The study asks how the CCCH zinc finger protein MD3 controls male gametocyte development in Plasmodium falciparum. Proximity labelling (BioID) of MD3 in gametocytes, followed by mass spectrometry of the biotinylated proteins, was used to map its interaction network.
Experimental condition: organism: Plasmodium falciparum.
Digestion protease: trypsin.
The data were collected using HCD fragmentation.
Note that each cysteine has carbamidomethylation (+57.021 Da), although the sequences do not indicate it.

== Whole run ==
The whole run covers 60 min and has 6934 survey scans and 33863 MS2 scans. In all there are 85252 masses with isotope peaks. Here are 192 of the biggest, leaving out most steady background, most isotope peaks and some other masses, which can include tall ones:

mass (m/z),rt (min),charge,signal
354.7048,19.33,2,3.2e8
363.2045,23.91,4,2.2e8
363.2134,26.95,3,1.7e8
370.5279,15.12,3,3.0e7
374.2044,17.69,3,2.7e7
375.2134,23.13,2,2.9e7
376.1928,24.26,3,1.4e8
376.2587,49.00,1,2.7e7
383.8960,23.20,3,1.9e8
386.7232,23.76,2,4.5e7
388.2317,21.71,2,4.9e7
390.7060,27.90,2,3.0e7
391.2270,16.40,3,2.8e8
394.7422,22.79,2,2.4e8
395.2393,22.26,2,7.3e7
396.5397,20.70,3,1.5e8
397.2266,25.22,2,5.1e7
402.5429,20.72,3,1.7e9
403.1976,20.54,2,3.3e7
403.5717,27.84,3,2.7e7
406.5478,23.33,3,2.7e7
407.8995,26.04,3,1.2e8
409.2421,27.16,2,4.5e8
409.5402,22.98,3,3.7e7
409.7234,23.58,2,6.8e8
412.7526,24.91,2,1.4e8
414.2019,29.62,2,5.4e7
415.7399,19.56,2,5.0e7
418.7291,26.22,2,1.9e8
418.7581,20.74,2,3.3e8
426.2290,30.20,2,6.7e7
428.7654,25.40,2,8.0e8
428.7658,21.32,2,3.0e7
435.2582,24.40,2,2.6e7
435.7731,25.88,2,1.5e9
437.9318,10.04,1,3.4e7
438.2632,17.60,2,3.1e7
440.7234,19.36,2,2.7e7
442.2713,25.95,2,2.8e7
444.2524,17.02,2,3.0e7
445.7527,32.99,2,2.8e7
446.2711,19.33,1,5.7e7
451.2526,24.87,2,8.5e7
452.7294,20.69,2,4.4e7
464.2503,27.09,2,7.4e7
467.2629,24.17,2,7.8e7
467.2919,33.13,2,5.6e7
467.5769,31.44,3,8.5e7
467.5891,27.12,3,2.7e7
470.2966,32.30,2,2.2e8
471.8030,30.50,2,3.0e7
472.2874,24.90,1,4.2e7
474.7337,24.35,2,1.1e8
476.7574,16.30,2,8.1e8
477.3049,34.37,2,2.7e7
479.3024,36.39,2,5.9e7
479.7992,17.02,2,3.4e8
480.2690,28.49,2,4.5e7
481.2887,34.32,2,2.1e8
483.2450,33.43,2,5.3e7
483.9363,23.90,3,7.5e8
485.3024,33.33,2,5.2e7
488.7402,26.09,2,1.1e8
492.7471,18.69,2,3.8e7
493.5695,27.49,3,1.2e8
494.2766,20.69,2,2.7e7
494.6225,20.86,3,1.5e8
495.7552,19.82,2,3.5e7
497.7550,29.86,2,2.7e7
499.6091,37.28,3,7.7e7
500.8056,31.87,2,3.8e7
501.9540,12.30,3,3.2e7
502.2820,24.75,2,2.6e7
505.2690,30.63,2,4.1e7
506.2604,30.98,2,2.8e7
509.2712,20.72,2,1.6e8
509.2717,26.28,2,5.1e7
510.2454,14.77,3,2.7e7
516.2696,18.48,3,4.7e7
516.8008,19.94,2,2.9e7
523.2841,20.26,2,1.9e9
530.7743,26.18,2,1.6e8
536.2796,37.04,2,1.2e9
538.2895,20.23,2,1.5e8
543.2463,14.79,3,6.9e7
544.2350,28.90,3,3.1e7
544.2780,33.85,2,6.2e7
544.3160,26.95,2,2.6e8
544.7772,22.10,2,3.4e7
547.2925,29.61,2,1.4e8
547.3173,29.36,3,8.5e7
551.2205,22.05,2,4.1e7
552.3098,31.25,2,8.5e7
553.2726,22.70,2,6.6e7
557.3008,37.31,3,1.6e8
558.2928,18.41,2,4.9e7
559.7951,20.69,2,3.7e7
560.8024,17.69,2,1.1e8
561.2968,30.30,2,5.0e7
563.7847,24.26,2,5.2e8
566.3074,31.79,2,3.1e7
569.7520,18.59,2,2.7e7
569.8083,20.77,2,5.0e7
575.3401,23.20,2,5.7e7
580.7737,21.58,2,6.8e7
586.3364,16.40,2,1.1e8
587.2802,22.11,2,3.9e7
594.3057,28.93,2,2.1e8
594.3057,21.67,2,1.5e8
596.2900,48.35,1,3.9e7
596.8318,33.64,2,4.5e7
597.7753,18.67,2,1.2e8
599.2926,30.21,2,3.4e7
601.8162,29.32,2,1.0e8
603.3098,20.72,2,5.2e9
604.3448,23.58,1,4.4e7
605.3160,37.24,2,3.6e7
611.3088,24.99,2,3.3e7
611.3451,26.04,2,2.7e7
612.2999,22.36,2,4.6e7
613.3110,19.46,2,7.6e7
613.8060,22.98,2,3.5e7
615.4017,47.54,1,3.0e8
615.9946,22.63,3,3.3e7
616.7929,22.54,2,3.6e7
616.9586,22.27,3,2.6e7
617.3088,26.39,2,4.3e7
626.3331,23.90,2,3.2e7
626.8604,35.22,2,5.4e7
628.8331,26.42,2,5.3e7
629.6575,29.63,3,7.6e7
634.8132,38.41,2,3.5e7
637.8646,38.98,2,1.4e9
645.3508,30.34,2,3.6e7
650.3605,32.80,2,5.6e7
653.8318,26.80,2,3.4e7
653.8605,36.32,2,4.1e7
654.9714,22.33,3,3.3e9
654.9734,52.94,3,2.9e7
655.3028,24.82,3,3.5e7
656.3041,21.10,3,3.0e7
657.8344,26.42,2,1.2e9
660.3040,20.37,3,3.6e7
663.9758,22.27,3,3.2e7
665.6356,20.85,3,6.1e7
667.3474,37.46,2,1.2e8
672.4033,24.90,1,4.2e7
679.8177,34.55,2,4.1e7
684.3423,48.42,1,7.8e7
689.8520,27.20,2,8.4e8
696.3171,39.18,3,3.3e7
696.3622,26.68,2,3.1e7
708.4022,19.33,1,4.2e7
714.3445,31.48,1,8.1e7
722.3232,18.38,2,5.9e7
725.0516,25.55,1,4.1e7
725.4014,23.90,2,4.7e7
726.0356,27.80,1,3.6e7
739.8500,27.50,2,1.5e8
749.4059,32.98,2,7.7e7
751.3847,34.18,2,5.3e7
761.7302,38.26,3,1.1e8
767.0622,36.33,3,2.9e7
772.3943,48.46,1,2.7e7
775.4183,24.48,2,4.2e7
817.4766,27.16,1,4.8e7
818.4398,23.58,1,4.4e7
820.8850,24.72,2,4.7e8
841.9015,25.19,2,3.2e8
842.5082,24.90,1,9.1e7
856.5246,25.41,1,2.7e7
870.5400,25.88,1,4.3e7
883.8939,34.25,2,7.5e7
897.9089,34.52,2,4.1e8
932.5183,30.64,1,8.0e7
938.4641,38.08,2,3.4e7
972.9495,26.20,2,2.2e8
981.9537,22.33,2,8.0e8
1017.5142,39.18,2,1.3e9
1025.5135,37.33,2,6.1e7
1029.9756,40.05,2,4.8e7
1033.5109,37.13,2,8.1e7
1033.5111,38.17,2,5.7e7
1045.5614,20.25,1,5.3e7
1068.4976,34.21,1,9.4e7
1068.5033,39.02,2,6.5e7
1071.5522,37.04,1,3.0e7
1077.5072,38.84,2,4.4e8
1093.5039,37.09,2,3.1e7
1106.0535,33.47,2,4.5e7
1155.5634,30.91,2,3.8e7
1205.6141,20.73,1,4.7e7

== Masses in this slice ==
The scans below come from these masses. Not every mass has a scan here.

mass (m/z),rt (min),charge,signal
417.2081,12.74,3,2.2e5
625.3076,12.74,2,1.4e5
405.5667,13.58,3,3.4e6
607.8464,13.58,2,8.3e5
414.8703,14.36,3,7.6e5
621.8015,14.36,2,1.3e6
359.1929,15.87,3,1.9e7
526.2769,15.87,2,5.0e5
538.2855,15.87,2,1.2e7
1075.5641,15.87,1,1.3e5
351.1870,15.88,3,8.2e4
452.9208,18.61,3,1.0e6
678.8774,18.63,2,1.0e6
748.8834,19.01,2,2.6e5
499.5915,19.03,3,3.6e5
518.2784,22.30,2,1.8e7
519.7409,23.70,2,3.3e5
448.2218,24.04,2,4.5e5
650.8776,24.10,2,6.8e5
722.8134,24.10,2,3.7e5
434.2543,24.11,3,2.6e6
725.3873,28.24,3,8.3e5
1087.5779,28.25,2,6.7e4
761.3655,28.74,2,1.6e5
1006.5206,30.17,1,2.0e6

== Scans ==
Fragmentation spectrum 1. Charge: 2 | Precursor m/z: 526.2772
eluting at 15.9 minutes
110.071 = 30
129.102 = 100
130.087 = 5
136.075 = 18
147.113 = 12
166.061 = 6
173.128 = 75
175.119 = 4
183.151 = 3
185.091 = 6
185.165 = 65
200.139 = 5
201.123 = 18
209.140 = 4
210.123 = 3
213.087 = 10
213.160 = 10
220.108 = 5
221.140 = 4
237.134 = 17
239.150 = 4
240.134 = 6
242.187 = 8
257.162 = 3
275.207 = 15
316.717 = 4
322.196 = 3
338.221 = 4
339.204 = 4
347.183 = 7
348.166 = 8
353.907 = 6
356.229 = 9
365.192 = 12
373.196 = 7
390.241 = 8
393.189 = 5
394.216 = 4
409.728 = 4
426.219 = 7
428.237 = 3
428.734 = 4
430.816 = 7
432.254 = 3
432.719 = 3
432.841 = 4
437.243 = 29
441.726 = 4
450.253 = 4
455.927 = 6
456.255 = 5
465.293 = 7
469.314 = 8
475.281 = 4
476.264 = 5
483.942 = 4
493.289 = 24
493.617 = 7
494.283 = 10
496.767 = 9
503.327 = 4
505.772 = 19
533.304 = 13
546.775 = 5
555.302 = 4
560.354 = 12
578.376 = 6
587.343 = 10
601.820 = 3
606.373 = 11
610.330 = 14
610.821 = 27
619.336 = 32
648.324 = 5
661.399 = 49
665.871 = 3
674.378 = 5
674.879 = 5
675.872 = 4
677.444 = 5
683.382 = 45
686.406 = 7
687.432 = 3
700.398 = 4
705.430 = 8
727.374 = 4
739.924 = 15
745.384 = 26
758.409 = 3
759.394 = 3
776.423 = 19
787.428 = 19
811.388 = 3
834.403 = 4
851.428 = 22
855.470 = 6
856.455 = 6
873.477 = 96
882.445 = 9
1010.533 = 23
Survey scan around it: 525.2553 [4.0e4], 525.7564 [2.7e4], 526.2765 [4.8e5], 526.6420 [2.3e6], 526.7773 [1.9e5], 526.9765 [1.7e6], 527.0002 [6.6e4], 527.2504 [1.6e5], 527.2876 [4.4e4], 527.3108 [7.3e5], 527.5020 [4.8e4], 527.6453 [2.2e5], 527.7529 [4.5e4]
Peak annotations: y1-H2O = 129.10, a2 = 173.13, y7 = 851.43, y7-CH4SO = 787.43, b2 = 201.12, y2 = 275.21, y1 = 147.11, y3 = 390.24, y7++ = 426.22, y1-NH3 = 130.09, y7-CH4SO++ = 394.22, y4 = 503.33, y6-CH4SO = 700.40, y7-NH3 = 834.40
Top hit: SLSNM(+15.99)LDKK
Conf.: 90%
Competing matches: none
Further peaks fit a co-eluting peptide: VLKQVHPDTGISRK [z=3] - b2 = 213.16, b4 = 469.31, y5 = 560.35, y6 = 661.40, y7 = 776.42, y8 = 873.48, y9 = 1010.53

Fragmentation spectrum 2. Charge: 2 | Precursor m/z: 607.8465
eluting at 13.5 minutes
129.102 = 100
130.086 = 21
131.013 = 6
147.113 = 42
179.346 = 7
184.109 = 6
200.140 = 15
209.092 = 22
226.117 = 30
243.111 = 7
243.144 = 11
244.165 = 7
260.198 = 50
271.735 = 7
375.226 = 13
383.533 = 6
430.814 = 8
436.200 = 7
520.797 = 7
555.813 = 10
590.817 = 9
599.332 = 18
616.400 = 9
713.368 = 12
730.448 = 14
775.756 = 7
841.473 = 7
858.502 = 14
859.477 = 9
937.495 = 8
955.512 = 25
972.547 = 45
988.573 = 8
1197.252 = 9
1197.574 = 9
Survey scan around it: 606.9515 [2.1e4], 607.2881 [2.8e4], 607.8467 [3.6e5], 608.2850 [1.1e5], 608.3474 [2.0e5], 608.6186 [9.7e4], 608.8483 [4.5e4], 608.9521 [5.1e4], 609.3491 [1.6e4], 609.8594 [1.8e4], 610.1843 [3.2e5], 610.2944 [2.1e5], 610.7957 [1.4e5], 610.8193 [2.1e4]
Peak annotations: y1-H2O = 129.10, y2 = 260.20, y8 = 972.55, y1 = 147.11, b2-NH3 = 226.12, b8 = 955.51, y1-NH3 = 130.09, parent-NH3++ = 599.33, y7 = 858.50, y6 = 730.45, y3 = 375.23, b2 = 243.14, y5 = 616.40, b8-H2O = 937.50, y7-NH3 = 841.47, int. NQ = 243.11
Top hit: NKNQNLKDLK
Conf.: 99%
Competing matches: none

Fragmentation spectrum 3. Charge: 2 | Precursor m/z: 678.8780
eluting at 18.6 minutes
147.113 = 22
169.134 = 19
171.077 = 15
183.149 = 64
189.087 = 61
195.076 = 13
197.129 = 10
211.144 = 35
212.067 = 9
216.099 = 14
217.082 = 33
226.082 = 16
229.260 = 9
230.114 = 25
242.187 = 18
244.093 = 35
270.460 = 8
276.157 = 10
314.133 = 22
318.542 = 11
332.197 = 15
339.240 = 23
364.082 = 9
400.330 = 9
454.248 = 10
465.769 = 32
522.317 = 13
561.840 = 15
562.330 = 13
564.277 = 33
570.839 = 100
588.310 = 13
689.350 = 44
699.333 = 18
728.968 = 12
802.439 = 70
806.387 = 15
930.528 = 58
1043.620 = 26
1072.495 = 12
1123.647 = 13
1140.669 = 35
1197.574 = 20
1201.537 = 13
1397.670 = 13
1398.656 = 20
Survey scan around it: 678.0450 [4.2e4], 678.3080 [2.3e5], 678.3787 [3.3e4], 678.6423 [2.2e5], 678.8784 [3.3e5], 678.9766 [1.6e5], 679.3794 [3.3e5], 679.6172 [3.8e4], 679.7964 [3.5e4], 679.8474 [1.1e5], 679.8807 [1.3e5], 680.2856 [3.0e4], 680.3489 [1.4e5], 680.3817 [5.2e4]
Peak annotations: y10++ = 570.84, y7 = 802.44, int. PI-CO = 183.15, a2 = 189.09, y8 = 930.53, y6 = 689.35, int. PI = 211.14, y10 = 1140.67, b2 = 217.08, y8++ = 465.77, y9 = 1043.62, int. TQ = 230.11, int. PIK = 339.24, y1 = 147.11, b3 = 314.13, int. IK = 242.19, y3 = 332.20, y10-H2O++ = 561.84, y5 = 588.31, y10-NH3 = 1123.65, y10-NH3++ = 562.33, y9++ = 522.32
Top hit: SEPIKLTQQNAK
Conf.: 99%
Competing matches: none

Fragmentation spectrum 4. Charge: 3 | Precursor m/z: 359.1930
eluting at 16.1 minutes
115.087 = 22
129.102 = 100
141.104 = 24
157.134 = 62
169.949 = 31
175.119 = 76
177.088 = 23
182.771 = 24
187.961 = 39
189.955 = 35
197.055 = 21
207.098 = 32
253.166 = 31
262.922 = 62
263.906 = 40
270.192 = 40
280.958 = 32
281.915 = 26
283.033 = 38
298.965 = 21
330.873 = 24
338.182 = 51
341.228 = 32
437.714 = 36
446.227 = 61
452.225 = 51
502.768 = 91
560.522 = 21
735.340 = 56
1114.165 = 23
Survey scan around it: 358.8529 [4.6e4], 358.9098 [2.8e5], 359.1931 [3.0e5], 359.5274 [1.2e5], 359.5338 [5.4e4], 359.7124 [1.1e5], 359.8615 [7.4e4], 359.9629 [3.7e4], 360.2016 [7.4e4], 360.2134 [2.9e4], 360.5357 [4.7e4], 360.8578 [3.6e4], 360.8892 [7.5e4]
Peak annotations: y8++ = 502.77, y1 = 175.12, a2 = 157.13, y7++ = 446.23, y6 = 735.34, y2 = 338.18, y3 = 452.23, int. LR = 270.19, y7-NH3++ = 437.71, b3 = 341.23
Top hit: ALRPADNYR
Conf.: 99%
Competing matches: none

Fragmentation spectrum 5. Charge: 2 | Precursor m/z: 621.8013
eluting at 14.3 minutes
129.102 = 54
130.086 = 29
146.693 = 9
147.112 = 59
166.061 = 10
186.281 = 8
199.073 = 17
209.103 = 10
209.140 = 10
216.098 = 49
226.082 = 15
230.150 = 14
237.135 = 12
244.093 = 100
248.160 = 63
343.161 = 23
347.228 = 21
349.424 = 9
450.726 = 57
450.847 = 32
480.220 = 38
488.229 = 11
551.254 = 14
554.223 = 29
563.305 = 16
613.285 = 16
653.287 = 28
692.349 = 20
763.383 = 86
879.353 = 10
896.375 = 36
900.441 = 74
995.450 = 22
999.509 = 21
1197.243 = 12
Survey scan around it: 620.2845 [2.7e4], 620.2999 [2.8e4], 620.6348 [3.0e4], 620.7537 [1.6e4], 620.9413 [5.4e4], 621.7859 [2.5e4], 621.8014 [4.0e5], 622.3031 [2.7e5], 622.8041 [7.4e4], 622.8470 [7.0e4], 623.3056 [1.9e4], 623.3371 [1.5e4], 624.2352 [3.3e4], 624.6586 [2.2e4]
Peak annotations: b2 = 244.09, y7 = 763.38, y8 = 900.44, y2 = 248.16, y1 = 147.11, y8++ = 450.73, y1-H2O = 129.10, a2 = 216.10, b4 = 480.22, b8 = 896.38, y1-NH3 = 130.09, b3 = 343.16, b9 = 995.45, y3 = 347.23, y9 = 999.51, y6 = 692.35, y5 = 563.31, parent-NH3++ = 613.29, b2-H2O = 226.08, b5 = 551.25, y2-H2O = 230.15, int. VH = 237.14, int. VH-CO = 209.14, int. HA = 209.10, b8-NH3 = 879.35
Top hit: NEVHAETDVTK
Conf.: 99%
Competing matches: none

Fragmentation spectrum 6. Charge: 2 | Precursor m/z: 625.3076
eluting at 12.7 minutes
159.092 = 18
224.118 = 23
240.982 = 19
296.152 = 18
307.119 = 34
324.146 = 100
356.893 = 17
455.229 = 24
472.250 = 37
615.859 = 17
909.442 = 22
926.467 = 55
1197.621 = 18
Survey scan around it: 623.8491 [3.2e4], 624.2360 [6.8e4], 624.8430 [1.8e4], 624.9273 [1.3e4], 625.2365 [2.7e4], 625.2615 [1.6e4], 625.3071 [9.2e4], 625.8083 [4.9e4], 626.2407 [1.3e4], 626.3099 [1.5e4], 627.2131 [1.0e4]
Peak annotations: b2 = 324.15, y8 = 926.47, y4 = 472.25, y4-NH3 = 455.23, y8-NH3 = 909.44, imm W = 159.09, a2 = 296.15
Top hit: WHPDKNPNNK
Conf.: 60%
Competing matches: none

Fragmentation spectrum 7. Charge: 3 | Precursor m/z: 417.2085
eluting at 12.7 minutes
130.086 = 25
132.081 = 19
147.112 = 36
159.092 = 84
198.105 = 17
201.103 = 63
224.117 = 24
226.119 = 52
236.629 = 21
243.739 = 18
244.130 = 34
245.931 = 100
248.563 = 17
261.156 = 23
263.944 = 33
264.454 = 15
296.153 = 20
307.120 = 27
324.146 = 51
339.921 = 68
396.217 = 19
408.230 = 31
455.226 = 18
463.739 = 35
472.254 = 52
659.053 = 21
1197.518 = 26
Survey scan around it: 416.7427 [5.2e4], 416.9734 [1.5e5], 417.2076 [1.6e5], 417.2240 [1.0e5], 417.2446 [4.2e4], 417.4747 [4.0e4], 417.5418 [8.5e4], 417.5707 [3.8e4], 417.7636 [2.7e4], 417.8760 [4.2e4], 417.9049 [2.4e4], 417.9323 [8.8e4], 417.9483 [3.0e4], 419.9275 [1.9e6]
Peak annotations: imm W = 159.09, y4 = 472.25, b2 = 324.15, y1 = 147.11, y8++ = 463.74, y2-NH3 = 244.13, y1-NH3 = 130.09, y2 = 261.16, y4++ = 236.63, a2 = 296.15, y4-NH3 = 455.23
Top hit: WHPDKNPNNK
Conf.: 90%
Competing matches: none

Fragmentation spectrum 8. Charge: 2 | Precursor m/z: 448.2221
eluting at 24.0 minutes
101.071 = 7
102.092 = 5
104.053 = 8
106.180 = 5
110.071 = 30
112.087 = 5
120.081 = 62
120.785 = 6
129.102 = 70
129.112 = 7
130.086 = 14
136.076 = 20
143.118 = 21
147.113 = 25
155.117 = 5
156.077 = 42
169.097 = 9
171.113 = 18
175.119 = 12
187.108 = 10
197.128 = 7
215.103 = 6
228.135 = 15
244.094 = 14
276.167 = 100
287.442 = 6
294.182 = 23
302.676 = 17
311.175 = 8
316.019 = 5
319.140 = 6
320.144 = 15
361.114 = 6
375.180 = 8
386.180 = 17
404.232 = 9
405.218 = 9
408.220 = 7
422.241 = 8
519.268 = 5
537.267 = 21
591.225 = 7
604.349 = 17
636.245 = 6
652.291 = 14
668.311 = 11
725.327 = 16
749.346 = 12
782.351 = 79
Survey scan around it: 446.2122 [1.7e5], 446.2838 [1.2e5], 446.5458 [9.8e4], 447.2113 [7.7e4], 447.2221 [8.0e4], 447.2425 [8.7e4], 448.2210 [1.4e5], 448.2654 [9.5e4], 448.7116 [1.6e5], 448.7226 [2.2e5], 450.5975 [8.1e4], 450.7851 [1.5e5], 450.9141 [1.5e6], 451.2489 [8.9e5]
Peak annotations: y7 = 782.35, y1-H2O = 129.10, imm F = 120.08, y1 = 147.11, y2 = 294.18, a2 = 143.12, y4 = 537.27, b2 = 171.11, y6 = 725.33, b3 = 228.14, y1-NH3 = 130.09, y5 = 668.31, y3-H2O = 404.23, y3-NH3 = 405.22, imm M = 104.05, y3 = 422.24, imm Q = 101.07
Top hit: LGGMDQFK
Conf.: 99%
Competing matches: none

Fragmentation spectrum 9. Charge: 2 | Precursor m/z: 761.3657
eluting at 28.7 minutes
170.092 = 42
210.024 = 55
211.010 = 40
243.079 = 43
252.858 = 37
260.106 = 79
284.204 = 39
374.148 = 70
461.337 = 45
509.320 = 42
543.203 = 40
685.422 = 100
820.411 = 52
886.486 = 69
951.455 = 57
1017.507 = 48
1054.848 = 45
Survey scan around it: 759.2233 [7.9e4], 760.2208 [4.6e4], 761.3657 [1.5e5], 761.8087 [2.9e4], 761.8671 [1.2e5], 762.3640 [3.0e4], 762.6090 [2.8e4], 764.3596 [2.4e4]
Peak annotations: y6 = 685.42, b2 = 260.11, b3 = 374.15, y8 = 886.49, b2-NH3 = 243.08
Top hit: MQNMMSNPQLISK
Conf.: 85%
Competing matches: none

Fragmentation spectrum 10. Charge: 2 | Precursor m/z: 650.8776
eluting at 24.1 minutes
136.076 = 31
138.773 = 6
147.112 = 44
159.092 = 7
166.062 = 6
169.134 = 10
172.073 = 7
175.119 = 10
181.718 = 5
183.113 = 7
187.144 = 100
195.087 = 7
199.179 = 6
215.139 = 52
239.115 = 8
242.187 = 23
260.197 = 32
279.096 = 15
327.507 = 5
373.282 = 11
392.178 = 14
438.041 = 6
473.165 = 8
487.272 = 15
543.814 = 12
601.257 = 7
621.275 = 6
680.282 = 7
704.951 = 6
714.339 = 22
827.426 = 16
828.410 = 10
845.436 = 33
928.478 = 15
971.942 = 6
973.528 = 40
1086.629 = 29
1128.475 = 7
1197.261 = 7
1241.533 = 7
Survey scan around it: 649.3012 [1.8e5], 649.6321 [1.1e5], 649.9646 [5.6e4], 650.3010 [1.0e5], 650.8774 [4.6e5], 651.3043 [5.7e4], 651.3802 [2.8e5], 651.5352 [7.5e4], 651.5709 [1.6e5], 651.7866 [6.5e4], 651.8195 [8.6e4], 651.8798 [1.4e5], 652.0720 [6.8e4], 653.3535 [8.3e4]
Peak annotations: a2 = 187.14, b2 = 215.14, y1 = 147.11, y8 = 973.53, y7 = 845.44, y2 = 260.20, y9 = 1086.63, y2-H2O = 242.19, y7-H2O = 827.43, y8++ = 487.27, b8 = 928.48, y9++ = 543.81, y3 = 373.28, y7-NH3 = 828.41, int. NNED = 473.17
Top hit: TIIKNNEDILK
Conf.: 99%
Competing matches: none

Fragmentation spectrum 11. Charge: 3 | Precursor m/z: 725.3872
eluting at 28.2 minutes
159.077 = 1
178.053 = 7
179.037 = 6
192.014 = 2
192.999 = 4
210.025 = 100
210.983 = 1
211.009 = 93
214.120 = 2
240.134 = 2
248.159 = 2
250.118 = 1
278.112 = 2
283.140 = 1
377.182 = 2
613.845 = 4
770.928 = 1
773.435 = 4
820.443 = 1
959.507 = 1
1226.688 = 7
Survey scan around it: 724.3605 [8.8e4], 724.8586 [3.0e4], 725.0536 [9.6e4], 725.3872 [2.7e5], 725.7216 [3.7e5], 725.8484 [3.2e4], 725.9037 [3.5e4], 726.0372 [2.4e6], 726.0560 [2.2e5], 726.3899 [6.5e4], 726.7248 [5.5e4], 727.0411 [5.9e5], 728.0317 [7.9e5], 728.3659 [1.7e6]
Peak annotations: y11 = 1226.69, y11++ = 613.85, y7 = 773.44, b3-H2O = 240.13, y2 = 248.16, b2 = 159.08, y14++ = 770.93, y15++ = 820.44
Top hit: ASVNYVNSLPNNKPLSVETK
Conf.: 90%
Competing matches: none

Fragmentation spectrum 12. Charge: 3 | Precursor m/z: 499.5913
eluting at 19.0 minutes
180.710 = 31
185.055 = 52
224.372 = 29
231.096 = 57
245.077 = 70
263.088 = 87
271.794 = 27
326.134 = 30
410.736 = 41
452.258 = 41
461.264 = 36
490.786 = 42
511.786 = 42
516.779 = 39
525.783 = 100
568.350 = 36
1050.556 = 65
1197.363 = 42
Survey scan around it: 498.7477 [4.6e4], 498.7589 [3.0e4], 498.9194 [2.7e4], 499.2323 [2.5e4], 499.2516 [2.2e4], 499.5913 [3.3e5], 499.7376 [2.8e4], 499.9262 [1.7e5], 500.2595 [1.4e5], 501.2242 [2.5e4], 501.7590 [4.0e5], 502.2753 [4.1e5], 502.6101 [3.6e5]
Peak annotations: b9++ = 525.78, y2 = 263.09, y2-H2O = 245.08, b9 = 1050.56, int. ET = 231.10, b7++ = 410.74, b8-H2O++ = 452.26, b9-H2O++ = 516.78, b8++ = 461.26
Top hit: KVVVHQETEIADE
Conf.: 85%
Competing matches: none

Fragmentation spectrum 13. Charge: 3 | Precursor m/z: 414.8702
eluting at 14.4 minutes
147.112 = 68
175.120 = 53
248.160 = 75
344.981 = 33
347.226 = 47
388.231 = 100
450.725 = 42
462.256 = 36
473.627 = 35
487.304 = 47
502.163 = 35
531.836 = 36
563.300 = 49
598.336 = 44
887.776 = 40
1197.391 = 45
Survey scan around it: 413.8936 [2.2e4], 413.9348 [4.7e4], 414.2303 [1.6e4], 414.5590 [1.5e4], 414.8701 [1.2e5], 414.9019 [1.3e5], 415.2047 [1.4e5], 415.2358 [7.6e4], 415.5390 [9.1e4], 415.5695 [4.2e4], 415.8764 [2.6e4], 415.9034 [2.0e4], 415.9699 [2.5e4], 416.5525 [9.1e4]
The same neutral mass as scan 5, at another charge and at about the same time. Shared peaks include scan 5's y1, y2, y3, y5 and y8++.
Peak annotations: y2 = 248.16, y1 = 147.11, y5 = 563.30, y3 = 347.23, y8++ = 450.73, y4 = 462.26
Top hit: NEVHAETDVTK
Conf.: 99%
Competing matches: none

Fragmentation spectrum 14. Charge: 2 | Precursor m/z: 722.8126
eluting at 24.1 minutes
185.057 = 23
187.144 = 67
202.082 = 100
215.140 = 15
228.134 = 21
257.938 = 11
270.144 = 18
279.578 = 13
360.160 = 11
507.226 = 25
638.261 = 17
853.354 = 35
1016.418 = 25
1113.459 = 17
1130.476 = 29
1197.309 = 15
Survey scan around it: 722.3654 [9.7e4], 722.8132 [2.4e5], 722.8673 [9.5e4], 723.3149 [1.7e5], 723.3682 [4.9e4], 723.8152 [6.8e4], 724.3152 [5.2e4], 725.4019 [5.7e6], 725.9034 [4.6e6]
Peak annotations: b2 = 202.08, y7 = 853.35, y9 = 1130.48, y8 = 1016.42, y4 = 507.23, b2-NH3 = 185.06, int. NI = 228.13, y5 = 638.26
Top hit: SNINYTNMDNMK
Conf.: 99%
Competing matches: none

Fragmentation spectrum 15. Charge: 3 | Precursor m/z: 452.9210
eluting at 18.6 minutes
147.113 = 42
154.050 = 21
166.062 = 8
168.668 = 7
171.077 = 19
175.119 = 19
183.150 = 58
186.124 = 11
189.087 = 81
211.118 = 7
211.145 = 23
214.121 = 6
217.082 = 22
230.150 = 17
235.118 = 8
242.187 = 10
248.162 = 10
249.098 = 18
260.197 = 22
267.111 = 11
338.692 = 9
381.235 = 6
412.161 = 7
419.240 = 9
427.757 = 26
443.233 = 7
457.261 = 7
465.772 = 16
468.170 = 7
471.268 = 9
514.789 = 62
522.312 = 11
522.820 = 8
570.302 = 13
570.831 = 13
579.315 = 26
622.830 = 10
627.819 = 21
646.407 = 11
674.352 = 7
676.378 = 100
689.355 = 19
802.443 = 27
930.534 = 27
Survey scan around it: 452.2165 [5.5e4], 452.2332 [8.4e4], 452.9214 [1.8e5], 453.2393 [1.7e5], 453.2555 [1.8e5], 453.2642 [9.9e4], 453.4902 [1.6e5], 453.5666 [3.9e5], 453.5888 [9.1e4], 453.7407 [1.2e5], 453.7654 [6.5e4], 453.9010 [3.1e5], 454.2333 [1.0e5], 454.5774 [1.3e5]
Same neutral mass as scan 3, at another charge and at about the same time. Recurring here: scan 3's b2, y1, y6, y7, y8, y8++, y9++ and y10++.
Peak annotations: a2 = 189.09, y1 = 147.11, y8 = 930.53, y7 = 802.44, b2 = 217.08, y6 = 689.36, y8++ = 465.77, b10++ = 570.30, y10++ = 570.83, y9++ = 522.31, y4-NH3 = 443.23, y8-NH3++ = 457.26
Top hit: SEPIKLTQQNAK
Conf.: 99%
Competing matches: none

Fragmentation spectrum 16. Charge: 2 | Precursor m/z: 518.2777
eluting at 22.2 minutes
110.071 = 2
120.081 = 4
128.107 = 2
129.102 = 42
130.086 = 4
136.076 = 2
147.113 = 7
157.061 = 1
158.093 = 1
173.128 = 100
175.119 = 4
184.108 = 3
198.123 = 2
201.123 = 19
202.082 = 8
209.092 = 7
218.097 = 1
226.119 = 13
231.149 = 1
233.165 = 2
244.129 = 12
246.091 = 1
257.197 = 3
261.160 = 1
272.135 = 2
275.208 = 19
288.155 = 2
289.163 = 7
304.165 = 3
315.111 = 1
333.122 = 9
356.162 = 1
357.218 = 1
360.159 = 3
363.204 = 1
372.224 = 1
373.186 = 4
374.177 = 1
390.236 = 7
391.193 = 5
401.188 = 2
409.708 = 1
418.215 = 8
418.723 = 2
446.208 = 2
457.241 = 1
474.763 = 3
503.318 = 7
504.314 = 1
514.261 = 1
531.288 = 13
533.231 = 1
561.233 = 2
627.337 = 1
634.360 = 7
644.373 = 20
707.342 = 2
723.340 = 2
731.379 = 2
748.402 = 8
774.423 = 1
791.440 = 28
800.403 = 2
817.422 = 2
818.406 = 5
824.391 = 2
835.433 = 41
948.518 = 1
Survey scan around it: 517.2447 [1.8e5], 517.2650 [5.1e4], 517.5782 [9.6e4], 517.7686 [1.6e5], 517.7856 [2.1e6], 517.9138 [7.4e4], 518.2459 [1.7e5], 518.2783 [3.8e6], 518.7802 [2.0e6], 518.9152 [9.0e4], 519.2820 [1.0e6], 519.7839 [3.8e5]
Compared with scan 1, the neutral mass is about 16.00 Da lighter. The peaks in common include that scan's b2, y1, y2, y3 and y4. Moved by the same mass: that scan's y7 to 835.43.
Peak annotations: a2 = 173.13, y1-H2O = 129.10, y7 = 835.43, y2 = 275.21, b2 = 201.12, int. DK = 244.13, int. SNM = 333.12, int. SN = 202.08, y6 = 748.40, y1 = 147.11, y3 = 390.24, y5 = 634.36, y4 = 503.32, y7-NH3 = 818.41, y1-NH3 = 130.09, y8++ = 474.76, y2-H2O = 257.20, int. MLD = 360.16, y7-H2O = 817.42, int. LSNM = 446.21, y6-NH3 = 731.38, b3 = 288.16, int. NM-CO = 218.10, y3-H2O = 372.22, y7-NH3++ = 409.71, y8 = 948.52, int. NM = 246.09, int. SNM-H2O = 315.11
Top hit: SLSNMLDKK
Conf.: 99%
Competing matches: none

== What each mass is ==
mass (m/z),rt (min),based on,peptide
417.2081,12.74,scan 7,WHPDKNPNNK
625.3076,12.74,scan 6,WHPDKNPNNK (uncertain)
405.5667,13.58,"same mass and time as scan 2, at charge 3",NKNQNLKDLK
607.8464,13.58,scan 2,NKNQNLKDLK
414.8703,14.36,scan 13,NEVHAETDVTK
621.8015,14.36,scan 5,NEVHAETDVTK
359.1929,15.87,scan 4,ALRPADNYR
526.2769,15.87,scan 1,SLSNM(+15.99)LDKK
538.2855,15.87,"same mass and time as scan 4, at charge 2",ALRPADNYR
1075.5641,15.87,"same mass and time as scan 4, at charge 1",ALRPADNYR
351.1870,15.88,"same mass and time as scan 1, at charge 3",SLSNM(+15.99)LDKK
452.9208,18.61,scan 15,SEPIKLTQQNAK
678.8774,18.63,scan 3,SEPIKLTQQNAK
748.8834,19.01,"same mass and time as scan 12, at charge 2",KVVVHQETEIADE
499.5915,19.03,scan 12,KVVVHQETEIADE
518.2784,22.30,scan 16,SLSNMLDKK
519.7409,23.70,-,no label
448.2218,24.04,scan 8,LGGMDQFK
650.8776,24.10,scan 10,TIIKNNEDILK
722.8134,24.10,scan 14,SNINYTNMDNMK
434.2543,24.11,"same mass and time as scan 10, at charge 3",TIIKNNEDILK
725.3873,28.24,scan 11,ASVNYVNSLPNNKPLSVETK
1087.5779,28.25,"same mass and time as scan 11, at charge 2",ASVNYVNSLPNNKPLSVETK
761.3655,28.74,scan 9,MQNMMSNPQLISK
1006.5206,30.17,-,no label